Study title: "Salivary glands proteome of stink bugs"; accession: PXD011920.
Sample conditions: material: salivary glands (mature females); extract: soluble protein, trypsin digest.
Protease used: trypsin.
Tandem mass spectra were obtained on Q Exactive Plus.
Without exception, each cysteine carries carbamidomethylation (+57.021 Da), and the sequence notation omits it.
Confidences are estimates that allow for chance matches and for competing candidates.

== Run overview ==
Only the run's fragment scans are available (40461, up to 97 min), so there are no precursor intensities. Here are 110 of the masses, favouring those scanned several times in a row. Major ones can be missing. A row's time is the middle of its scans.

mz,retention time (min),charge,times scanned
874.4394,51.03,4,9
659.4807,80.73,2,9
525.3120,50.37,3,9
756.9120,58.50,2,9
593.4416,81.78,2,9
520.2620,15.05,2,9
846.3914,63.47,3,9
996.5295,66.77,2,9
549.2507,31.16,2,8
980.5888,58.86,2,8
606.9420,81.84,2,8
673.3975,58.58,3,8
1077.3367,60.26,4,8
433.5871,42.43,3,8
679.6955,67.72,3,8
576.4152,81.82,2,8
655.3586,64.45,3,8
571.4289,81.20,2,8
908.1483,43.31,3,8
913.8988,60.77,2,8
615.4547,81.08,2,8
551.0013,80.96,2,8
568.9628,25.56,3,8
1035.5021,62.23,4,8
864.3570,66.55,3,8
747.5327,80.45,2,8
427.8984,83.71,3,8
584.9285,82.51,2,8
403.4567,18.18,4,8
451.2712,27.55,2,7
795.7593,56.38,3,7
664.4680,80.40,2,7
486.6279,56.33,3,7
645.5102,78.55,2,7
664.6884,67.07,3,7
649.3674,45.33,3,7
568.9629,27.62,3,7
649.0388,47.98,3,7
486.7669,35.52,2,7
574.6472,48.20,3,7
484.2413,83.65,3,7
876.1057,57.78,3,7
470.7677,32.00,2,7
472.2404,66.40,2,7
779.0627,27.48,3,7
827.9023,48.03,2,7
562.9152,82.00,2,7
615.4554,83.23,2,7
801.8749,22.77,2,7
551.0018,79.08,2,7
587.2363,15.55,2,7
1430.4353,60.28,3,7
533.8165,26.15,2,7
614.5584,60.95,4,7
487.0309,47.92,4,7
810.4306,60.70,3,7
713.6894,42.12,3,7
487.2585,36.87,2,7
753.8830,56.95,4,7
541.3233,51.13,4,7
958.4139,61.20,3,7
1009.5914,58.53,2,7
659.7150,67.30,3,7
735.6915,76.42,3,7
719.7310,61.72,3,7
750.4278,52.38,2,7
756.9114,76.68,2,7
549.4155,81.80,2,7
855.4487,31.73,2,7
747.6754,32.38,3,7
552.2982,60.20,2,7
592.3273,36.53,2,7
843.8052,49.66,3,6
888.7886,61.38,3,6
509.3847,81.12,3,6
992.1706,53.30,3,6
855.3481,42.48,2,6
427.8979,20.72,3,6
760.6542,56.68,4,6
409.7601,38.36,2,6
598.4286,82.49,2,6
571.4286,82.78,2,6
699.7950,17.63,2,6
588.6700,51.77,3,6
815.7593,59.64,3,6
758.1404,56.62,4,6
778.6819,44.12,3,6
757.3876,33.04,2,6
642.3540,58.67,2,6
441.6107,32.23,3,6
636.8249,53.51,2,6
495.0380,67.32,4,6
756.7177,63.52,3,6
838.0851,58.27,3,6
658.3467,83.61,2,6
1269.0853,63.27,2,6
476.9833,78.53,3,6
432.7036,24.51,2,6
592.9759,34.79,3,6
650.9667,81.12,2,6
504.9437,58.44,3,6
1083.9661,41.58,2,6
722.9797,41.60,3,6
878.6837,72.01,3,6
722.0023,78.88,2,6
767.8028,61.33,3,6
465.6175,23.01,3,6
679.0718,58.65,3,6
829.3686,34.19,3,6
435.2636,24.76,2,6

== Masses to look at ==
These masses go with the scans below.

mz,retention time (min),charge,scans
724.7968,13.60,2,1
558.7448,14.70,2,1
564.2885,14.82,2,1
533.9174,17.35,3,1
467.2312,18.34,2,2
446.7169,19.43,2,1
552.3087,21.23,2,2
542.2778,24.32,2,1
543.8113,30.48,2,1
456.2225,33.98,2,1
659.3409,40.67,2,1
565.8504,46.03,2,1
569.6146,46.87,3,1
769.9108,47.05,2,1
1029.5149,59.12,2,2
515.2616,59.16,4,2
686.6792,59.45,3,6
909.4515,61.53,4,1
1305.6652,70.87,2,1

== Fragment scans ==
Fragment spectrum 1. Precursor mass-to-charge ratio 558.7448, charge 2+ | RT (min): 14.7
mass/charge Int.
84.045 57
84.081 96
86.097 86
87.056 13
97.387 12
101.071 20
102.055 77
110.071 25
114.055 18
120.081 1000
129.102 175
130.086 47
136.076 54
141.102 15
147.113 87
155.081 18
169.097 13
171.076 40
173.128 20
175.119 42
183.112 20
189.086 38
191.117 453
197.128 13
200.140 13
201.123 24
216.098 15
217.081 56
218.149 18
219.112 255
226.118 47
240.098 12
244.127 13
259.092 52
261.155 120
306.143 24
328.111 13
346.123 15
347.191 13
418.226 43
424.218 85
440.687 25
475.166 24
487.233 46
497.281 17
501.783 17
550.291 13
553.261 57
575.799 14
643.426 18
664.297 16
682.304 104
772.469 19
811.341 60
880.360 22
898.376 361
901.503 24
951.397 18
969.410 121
Peptide call: FASEEEYNK
Conf.: 99%
Annotation: imm(E-18) 84.045, imm(K-17) 84.081, imm(N) 87.056, imm(E) 102.055, imm(F) 120.081, y1-18 129.102, y1-17 130.086, imm(Y) 136.076, y1 147.113, int. SE-28 189.086, a2 191.117, int. SE 217.081, b2 219.112, y2-17 244.127, int. EE 259.092, y2 261.155, b3 306.143, int. SEE-18 328.111, int. SEE 346.123, y3 424.218, y7-18^2+ 440.687, int. SEEE 475.166, y4 553.261, y5-18 664.297, y5 682.304, y6 811.341, y7-18 880.360, y7 898.376, y8-18 951.397, y8 969.410

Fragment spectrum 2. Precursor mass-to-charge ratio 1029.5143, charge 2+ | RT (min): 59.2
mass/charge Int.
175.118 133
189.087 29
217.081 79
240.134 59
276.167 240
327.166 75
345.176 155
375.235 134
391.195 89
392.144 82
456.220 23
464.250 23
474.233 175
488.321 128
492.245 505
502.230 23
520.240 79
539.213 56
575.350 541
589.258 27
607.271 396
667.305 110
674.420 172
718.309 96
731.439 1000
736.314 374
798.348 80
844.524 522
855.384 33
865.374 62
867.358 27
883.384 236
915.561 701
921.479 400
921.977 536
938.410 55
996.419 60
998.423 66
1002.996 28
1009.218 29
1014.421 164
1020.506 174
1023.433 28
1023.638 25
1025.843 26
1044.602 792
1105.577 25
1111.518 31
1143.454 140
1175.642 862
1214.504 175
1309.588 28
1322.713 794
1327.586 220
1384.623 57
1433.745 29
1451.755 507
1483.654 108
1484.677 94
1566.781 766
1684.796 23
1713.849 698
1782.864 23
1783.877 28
Peptide call: SEKFDEFMEALGVSLVTR
Conf.: 99%
Annotation: y1 175.118, a2 189.087, b2 217.081, y2 276.167, b3-18 327.166, b3 345.176, y3 375.235, int. KFD 391.195, int. FDE 392.144, a4 464.250, b4-18 474.233, y4 488.321, b4 492.245, int. EKFD 520.240, int. FDEF 539.213, y5 575.350, b5-18 589.258, b5 607.271, y6 674.420, b6-18 718.309, y7 731.439, b6 736.314, y8 844.524, a7 855.384, b7-18 865.374, b7 883.384, y9 915.561, y16^2+ 921.479, y16^2+ 13C 921.977, b8-18 996.419, b8 1014.421, precursor-18^2+ 1020.506, y10 1044.602, b9 1143.454, y11 1175.642, b10 1214.504, y12 1322.713, b11 1327.586, y13-18 1433.745, y13 1451.755, y14 1566.781, y15 1713.849, b16 1782.864, b16 13C 1783.877

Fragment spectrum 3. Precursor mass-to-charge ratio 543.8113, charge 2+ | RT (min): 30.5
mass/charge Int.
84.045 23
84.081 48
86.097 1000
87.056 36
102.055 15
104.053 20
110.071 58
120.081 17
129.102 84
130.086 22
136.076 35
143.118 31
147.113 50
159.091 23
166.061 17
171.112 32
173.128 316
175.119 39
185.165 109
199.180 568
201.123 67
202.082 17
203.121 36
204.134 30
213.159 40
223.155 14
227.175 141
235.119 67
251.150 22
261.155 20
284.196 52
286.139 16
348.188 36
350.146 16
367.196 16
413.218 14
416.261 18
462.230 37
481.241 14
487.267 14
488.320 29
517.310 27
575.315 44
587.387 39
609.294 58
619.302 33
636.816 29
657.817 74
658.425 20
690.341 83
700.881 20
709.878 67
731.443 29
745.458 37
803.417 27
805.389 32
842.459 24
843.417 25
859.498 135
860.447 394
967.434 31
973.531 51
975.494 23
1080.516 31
Peptide call: not identified

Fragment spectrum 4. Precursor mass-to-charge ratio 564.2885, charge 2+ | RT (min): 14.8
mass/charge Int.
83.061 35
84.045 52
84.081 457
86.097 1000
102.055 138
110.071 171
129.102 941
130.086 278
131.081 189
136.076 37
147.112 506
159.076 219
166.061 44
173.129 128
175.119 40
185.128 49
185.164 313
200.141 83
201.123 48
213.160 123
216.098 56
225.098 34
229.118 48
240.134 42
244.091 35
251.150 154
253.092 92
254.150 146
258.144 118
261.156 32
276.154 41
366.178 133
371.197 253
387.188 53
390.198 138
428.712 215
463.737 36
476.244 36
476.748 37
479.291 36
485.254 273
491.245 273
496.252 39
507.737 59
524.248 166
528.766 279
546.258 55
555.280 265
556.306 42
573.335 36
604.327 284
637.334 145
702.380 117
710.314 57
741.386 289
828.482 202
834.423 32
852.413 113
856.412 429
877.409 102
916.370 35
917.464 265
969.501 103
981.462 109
Peptide call: ASIDHLTNEK
Conf.: 99%
Annotation: imm(E-18) 84.045, imm(K-17) 84.081, imm(L/I) 86.097, imm(E) 102.055, imm(H) 110.071, y1-18 129.102, y1-17 130.086, a2 131.081, y1 147.112, b2 159.076, int. SI-28 173.129, int. SI 201.123, int. TN 216.098, int. DH-28 225.098, int. ID 229.118, int. NE 244.091, int. HL 251.150, int. DH 253.092, b3-18 254.150, y2-18 258.144, y2 276.154, int. IDH 366.178, y6^2+ 371.197, b4 387.188, y3 390.198, y7^2+ 428.712, y8-18^2+ 476.244, y8-18^2+ 13C 476.748, y8^2+ 485.254, y4 491.245, a5 496.252, b5 524.248, y9^2+ 528.766, precursor-18^2+ 555.280, y5 604.327, b6 637.334, y6 741.386, b8 852.413, y7 856.412, y8 969.501, b9 981.462

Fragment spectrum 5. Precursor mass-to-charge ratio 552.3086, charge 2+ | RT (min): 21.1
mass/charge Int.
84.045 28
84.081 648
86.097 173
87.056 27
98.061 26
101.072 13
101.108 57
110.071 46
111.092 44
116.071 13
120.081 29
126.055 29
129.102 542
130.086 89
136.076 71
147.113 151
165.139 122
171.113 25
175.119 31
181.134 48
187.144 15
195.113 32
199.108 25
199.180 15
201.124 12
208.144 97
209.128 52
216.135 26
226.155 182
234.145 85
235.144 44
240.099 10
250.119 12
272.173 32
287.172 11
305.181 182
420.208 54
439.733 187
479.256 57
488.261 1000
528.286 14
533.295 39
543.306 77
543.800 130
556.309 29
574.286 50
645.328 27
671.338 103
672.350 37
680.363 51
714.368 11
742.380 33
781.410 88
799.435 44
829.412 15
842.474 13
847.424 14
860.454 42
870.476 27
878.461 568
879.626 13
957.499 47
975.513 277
Peptide call: unassigned

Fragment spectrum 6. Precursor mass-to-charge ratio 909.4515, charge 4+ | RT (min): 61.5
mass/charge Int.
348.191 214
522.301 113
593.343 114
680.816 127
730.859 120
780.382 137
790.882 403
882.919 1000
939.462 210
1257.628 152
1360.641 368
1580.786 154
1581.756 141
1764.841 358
Peptide call: AYLMADMAHVSGLVAAGVIPSPFDYADVVSTTTHK
Conf.: 60%
Annotation: b3 348.191, b13^2+ 680.816, y14^2+ 790.882, y16^2+ 882.919, y17^2+ 939.462, y25-18^2+ 1257.628, b13 1360.641, y14 1580.786, y16 1764.841

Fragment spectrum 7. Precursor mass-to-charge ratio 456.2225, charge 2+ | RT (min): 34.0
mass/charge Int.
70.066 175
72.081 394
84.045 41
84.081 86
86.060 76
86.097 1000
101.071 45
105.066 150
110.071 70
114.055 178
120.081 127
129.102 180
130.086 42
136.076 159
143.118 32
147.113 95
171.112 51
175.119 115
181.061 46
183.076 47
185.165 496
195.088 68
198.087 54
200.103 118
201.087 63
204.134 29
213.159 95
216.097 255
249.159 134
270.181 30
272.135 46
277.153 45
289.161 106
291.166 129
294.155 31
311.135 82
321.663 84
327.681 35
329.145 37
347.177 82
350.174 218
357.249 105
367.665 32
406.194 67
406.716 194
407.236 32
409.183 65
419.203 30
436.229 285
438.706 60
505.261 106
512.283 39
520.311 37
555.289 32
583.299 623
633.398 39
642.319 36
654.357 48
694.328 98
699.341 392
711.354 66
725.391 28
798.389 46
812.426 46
Peptide call: (ac)-ASQFFNR
Conf.: 99%
Annotation: imm(Q-17) 84.045, a1 86.060, imm(Q) 101.071, b1 114.055, imm(F) 120.081, y1 175.119, b2-18 183.076, b2 201.087, y2-17 272.135, y2 289.161, b3-18 311.135, b3 329.145, y3-17 419.203, y3 436.229, y4 583.299, y5-17 694.328, y5 711.354, y6 798.389

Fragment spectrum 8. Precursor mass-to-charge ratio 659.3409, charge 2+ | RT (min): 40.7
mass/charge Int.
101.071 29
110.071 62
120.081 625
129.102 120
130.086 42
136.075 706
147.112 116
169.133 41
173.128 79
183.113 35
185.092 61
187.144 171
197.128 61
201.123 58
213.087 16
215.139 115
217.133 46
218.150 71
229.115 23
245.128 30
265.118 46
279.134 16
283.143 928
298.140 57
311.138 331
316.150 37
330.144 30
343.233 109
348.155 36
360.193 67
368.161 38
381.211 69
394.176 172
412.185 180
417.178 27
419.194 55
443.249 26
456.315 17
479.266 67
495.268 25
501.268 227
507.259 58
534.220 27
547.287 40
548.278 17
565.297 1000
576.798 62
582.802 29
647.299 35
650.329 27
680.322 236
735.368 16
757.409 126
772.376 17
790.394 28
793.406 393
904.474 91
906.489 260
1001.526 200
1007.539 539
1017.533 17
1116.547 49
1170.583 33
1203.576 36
Peptide call: FYTLLDPSYAK
Conf.: 99%
Annotation: imm(F) 120.081, y1-18 129.102, y1-17 130.086, imm(Y) 136.075, y1 147.112, int. PS 185.092, int. TL-28 187.144, int. TL-18 197.128, y2-17 201.123, int. DP 213.087, int. TL 215.139, y2 218.150, int. LD 229.115, int. YT 265.118, a2 283.143, b2 311.138, int. PSY-18 330.144, int. PSY 348.155, y3 381.211, b3-18 394.176, b3 412.185, int. PSYA 419.194, int. TLLD 443.249, y9-18^2+ 495.268, b4-18 507.259, y5-18 547.287, y5 565.297, y10-18^2+ 576.798, precursor-18^2+ 650.329, y6 680.322, b6-18 735.368, y7 793.406, y8 906.489, y9 1007.539
Probably co-isolated: LSDPFGDELPVK/2 at m/z 658.84, with b3 316.150, y3 343.233, y4 456.315, y7 757.409, y8 904.474, y9 1001.526, y10 1116.547

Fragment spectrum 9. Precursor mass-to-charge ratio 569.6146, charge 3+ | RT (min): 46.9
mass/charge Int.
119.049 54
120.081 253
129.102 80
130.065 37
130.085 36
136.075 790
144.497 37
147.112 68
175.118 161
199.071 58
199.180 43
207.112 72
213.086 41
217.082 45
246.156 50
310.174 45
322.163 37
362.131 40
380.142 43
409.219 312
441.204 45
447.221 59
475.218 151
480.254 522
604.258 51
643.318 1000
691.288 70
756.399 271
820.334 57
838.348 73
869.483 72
Peptide call: ESYIESELIYAYAR
Conf.: 99%
Annotation: imm(Y) 136.075, y1 175.118, b2-18 199.071, b2 217.082, y2 246.156, y5^2+ 322.163, b3-18 362.131, b3 380.142, y3 409.219, b4-18 475.218, y4 480.254, b5-18 604.258, y5 643.318, b6-18 691.288, y6 756.399, b7-18 820.334, b7 838.348, y7 869.483

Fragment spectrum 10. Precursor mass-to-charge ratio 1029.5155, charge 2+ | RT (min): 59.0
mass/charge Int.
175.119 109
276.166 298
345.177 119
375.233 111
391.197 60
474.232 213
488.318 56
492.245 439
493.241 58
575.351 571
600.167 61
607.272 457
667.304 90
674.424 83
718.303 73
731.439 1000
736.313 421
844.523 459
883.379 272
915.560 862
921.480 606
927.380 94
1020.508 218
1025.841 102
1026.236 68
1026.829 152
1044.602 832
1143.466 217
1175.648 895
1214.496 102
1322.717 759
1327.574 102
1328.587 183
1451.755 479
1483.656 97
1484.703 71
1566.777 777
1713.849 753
The same precursor as scan 2 and at about the same time. The peaks in common include that scan's y9, y10, y11, y12, y13, y14, y15 and y16^2+.
Peptide call: SEKFDEFMEALGVSLVTR
Conf.: 99%
Annotation: y1 175.119, y2 276.166, b3 345.177, y3 375.233, int. KFD 391.197, b4-18 474.232, y4 488.318, b4 492.245, y5 575.351, b5 607.272, y6 674.424, b6-18 718.303, y7 731.439, b6 736.313, y8 844.523, b7 883.379, y9 915.560, y16^2+ 921.480, precursor-18^2+ 1020.508, y10 1044.602, b9 1143.466, y11 1175.648, b10 1214.496, y12 1322.717, b11 1327.574, y13 1451.755, b13 1483.656, y14 1566.777, y15 1713.849

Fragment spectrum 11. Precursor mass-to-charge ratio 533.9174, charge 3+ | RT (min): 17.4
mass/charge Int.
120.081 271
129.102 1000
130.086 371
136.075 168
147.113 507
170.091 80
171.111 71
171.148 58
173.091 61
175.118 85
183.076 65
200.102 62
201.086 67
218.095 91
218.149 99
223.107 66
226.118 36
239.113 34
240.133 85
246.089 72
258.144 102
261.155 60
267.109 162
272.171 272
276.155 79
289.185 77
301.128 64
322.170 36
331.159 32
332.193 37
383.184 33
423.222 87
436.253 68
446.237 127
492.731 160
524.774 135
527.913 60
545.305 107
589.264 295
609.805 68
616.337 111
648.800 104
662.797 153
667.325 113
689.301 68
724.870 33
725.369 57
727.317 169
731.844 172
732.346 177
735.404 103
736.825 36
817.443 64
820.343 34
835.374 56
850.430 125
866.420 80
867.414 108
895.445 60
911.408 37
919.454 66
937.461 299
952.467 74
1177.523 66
Peptide call: HEDNLRPEGEFEK
Conf.: 99%
Annotation: imm(F) 120.081, y1-18 129.102, y1-17 130.086, y1 147.113, a2 239.113, y2-18 258.144, b2 267.109, y2 276.155, b6^2+ 383.184, y3 423.222, precursor-18^3+ 527.913, b10^2+ 589.264, y10^2+ 609.805, b11^2+ 662.797, y11^2+ 667.325, b12^2+ 727.317, y12^2+ 731.844, y12^2+ 13C 732.346, y7 835.374, b10 1177.523
Probably co-isolated: KSDGEIFAAK/2 at m/z 533.28, with y2 218.149, y3 289.185, b3 331.159, y4 436.253, y7 735.404, y8 850.430, b9 919.454, y9 937.461

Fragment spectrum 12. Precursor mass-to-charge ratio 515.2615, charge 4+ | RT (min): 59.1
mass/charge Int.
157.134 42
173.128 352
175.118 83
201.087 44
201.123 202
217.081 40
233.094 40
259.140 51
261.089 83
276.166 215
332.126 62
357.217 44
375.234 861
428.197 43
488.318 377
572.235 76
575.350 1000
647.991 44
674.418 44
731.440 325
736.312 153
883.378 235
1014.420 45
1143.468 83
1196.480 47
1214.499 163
The same neutral mass as scan 10, in a different charge state and at about the same time. Shared peaks include that scan's b10, y1, y2, y3, y4, y5, y6 and y7.
Peptide call: SEKFDEFMEALGVSLVTR
Conf.: 99%
Annotation: int. SL-28 173.128, y1 175.118, int. EA 201.087, int. SL 201.123, b2 217.081, int. ME-28 233.094, y2-17 259.140, int. ME 261.089, y2 276.166, int. MEA 332.126, y3 375.234, y4 488.318, b9^2+ 572.235, y5 575.350, y6 674.418, y7 731.440, b6 736.312, b7 883.378, b8 1014.420, b9 1143.468, b10-18 1196.480, b10 1214.499

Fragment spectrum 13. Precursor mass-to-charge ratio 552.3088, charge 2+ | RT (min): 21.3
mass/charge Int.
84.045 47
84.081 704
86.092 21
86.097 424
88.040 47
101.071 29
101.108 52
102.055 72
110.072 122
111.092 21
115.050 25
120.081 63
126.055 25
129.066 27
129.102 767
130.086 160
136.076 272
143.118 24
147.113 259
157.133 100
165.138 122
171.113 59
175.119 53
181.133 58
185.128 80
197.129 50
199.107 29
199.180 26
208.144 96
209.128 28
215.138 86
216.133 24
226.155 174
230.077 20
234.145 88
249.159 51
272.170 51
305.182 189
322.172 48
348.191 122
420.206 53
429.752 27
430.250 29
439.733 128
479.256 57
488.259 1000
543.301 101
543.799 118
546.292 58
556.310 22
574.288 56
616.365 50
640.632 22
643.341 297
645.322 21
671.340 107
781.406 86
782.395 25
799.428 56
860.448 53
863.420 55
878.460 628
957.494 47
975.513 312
Peptide call: no confident match

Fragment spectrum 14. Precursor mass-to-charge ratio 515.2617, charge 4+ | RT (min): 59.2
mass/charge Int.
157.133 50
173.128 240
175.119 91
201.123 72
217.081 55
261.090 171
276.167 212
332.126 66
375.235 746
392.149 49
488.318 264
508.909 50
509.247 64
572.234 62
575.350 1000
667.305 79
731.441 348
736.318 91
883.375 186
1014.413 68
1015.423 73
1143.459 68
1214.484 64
Same precursor as scan 12 and at about the same time. Recurring here: that scan's b9^2+, b10, y1, y2, y3, y4, y5 and y7.
Peptide call: SEKFDEFMEALGVSLVTR
Conf.: 99%
Annotation: int. SL-28 173.128, y1 175.119, int. SL 201.123, b2 217.081, int. ME 261.090, y2 276.167, int. MEA 332.126, y3 375.235, y4 488.318, b9^2+ 572.234, y5 575.350, y7 731.441, b6 736.318, b7 883.375, b8 1014.413, b8 13C 1015.423, b9 1143.459, b10 1214.484

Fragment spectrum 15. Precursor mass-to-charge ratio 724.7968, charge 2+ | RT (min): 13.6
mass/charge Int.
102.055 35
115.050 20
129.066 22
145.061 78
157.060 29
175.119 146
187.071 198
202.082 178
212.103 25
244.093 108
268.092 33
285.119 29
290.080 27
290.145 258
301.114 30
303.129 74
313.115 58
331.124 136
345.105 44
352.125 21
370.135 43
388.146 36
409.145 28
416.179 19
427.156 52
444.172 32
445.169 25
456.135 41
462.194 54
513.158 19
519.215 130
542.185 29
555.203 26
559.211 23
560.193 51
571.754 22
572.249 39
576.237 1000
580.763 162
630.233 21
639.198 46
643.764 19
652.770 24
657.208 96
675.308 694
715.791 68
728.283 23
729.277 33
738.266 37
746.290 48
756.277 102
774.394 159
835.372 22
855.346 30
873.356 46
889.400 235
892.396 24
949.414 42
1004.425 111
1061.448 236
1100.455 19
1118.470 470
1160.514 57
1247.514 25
Peptide call: unidentified

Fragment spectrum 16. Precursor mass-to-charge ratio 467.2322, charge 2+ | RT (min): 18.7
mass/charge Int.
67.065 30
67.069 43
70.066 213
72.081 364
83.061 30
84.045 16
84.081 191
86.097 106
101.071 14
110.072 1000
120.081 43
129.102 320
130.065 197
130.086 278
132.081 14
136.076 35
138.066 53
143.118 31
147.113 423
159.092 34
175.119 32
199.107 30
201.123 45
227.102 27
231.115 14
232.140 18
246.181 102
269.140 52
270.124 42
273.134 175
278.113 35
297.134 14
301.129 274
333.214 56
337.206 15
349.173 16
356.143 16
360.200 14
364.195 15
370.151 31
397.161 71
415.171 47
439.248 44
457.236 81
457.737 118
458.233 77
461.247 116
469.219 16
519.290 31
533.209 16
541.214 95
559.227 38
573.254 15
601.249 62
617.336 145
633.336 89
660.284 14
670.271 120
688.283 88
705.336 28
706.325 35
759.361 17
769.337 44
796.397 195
Peptide call: HYNWSVK
Conf.: 99%
Annotation: imm(V) 72.081, imm(K-17) 84.081, imm(H) 110.072, y1-18 129.102, y1-17 130.086, imm(Y) 136.076, y1 147.113, imm(W) 159.092, y2 246.181, a2 273.134, int. YN 278.113, b2 301.129, y3 333.214, b3-18 397.161, b3 415.171, precursor-18^2+ 458.233, y4 519.290, a4 573.254, b4 601.249, y5 633.336, a5 660.284, b5-18 670.271, b5 688.283, b6-18 769.337, y6 796.397

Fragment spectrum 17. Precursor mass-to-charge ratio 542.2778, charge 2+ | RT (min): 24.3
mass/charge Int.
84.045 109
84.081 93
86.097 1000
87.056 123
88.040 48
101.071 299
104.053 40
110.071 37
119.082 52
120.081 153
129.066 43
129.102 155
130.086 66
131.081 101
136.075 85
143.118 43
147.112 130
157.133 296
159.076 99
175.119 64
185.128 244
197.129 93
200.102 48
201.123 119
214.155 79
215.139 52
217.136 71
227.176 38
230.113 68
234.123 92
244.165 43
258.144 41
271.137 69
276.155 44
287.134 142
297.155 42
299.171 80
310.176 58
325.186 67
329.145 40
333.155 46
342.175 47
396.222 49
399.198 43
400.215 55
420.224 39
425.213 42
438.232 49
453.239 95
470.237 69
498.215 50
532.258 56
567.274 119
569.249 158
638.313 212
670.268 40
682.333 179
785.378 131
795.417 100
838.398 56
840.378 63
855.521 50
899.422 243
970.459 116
Peptide call: LANFAEQYK
Conf.: 99%
Annotation: imm(E-18) 84.045, imm(K-17) 84.081, imm(L/I) 86.097, imm(N) 87.056, imm(Q) 101.071, imm(F) 120.081, y1-18 129.102, y1-17 130.086, imm(Y) 136.075, y1 147.112, a2 157.133, b2 185.128, b3 299.171, y2 310.176, int. AEQ 329.145, int. ANF 333.155, y3-18 420.224, y3 438.232, y4 567.274, y5 638.313, y6 785.378, y7 899.422, y8 970.459

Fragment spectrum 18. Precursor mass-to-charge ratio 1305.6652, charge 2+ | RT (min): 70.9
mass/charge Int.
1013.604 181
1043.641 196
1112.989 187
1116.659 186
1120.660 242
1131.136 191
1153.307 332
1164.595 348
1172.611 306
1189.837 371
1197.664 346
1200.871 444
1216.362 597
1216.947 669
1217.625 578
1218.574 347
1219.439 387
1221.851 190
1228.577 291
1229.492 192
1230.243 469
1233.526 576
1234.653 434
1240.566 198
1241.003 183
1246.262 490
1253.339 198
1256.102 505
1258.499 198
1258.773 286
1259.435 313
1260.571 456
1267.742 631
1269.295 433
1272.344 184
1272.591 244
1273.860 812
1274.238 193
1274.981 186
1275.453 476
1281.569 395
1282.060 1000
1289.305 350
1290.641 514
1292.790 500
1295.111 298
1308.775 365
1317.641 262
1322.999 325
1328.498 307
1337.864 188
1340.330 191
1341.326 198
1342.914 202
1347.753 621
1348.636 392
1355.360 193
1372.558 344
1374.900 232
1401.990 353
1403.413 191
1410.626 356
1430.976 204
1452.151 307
Peptide call: unassigned

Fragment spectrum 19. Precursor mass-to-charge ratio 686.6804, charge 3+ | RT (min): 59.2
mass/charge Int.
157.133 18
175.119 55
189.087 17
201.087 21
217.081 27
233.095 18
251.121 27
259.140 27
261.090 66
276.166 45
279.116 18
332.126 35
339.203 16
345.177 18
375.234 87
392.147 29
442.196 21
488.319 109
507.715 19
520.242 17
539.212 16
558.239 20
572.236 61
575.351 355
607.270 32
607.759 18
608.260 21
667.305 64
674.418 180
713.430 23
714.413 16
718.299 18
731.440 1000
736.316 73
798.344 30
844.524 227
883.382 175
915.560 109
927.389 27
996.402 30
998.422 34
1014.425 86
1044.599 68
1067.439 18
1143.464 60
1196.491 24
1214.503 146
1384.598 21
The same neutral mass as scan 14, in a different charge state and at about the same time. The peaks in common include scan 14's b9^2+, b10, y1, y2, y3, y4, y5 and y7.
Peptide call: SEKFDEFMEALGVSLVTR
Conf.: 99%
Annotation: y1 175.119, a2 189.087, int. EA 201.087, b2 217.081, int. ME-28 233.095, int. FM-28 251.121, y2-17 259.140, int. ME 261.090, y2 276.166, int. FM 279.116, int. MEA 332.126, b3 345.177, y3 375.234, int. FDE 392.147, b7^2+ 442.196, y4 488.319, b8^2+ 507.715, int. EKFD 520.242, int. FDEF 539.212, b9^2+ 572.236, y5 575.351, b5 607.270, b10^2+ 607.759, b10^2+ 13C 608.260, y6 674.418, y7-18 713.430, y7-17 714.413, b6-18 718.299, y7 731.440, b6 736.316, y8 844.524, b7 883.382, y9 915.560, b8 1014.425, y10 1044.599, b9 1143.464, b10-18 1196.491, b10 1214.503, b12 1384.598

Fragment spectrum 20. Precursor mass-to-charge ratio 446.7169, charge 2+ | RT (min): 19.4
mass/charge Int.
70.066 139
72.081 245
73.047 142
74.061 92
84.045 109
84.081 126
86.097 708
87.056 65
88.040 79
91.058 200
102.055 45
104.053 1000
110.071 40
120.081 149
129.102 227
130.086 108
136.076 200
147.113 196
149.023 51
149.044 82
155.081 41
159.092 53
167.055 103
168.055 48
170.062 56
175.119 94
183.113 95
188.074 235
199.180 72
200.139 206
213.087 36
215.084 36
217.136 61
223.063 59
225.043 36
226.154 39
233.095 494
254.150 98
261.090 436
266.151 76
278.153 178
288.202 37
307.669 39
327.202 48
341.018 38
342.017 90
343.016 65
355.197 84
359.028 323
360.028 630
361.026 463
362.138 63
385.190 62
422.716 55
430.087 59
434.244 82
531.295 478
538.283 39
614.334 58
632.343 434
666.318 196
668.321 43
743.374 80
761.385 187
Peptide call: METPGVMK
Conf.: 99%
Annotation: imm(P) 70.066, imm(V) 72.081, imm(T) 74.061, imm(E-18) 84.045, imm(K-17) 84.081, imm(E) 102.055, imm(M) 104.053, y1-18 129.102, y1-17 130.086, y1 147.113, int. PG 155.081, a2 233.095, int. PGV 254.150, b2 261.090, y5^2+ 266.151, y2 278.153, y6-18^2+ 307.669, int. TPGV 355.197, b3 362.138, int. PGVM 385.190, y4 434.244, y5 531.295, y6-18 614.334, y6 632.343, y7-18 743.374, y7 761.385

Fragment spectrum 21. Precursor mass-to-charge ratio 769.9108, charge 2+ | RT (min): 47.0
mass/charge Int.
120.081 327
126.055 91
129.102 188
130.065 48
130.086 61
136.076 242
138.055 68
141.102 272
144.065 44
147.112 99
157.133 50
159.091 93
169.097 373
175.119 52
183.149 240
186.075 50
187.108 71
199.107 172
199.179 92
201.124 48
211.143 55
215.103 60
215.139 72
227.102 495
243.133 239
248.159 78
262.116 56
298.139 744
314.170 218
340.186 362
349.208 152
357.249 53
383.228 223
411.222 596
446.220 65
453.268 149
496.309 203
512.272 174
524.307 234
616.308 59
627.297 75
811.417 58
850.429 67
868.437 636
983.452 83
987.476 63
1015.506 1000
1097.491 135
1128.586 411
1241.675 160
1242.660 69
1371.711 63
Peptide call: APELIFGAIDYTTK
Conf.: 99%
Annotation: imm(F) 120.081, y1-18 129.102, y1-17 130.086, imm(Y) 136.076, a2 141.102, y1 147.112, b2 169.097, int. PE-28 199.107, int. EL-28 215.139, int. PE 227.102, int. EL 243.133, y2 248.159, b3 298.139, int. PEL 340.186, y3 349.208, a4 383.228, b4 411.222, int. PELI 453.268, a5 496.309, y4 512.272, b5 524.307, y5 627.297, y7 811.417, y8-18 850.429, y8 868.437, y9 1015.506, y10 1128.586, y11 1241.675

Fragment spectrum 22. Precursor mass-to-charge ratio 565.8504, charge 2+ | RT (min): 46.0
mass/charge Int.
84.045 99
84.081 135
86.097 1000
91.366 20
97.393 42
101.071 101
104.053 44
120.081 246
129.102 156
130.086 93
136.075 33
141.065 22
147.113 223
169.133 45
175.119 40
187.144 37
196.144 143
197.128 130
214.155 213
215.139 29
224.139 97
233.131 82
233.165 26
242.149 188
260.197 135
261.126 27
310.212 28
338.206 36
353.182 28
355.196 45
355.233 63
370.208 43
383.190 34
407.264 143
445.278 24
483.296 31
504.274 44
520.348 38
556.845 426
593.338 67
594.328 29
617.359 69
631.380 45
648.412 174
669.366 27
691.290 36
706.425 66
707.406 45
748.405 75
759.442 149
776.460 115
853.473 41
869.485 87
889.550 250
Peptide call: QLLQQLFLK
Conf.: 99%
Annotation: imm(Q-17) 84.045, imm(K-17) 84.081, imm(L/I) 86.097, a1 101.071, imm(F) 120.081, y1-18 129.102, y1-17 130.086, y1 147.113, a2 214.155, b2-18 224.139, b2 242.149, y2 260.197, b3-17 338.206, b3 355.233, int. LQQ 370.208, y3 407.264, y7^2+ 445.278, b4 483.296, y4 520.348, precursor-18^2+ 556.845, b5-18 593.338, b5-17 594.328, y5-17 631.380, y5 648.412, b6-18 706.425, b6-17 707.406, y6-17 759.442, y6 776.460, y7 889.550

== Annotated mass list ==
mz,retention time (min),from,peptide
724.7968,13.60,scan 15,unlabelled
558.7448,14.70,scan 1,FASEEEYNK
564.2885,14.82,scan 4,ASIDHLTNEK
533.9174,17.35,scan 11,HEDNLRPEGEFEK
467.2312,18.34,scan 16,HYNWSVK
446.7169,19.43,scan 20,METPGVMK
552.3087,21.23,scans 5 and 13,unlabelled
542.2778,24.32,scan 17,LANFAEQYK
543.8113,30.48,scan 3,unlabelled
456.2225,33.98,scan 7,(ac)-ASQFFNR
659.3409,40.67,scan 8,FYTLLDPSYAK
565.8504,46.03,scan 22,QLLQQLFLK
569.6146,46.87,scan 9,ESYIESELIYAYAR
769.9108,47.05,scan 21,APELIFGAIDYTTK
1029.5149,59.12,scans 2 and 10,SEKFDEFMEALGVSLVTR
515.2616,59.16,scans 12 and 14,SEKFDEFMEALGVSLVTR
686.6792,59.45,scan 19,SEKFDEFMEALGVSLVTR
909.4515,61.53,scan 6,AYLMADMAHVSGLVAAGVIPSPFDYADVVSTTTHK (uncertain)
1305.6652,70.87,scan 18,unlabelled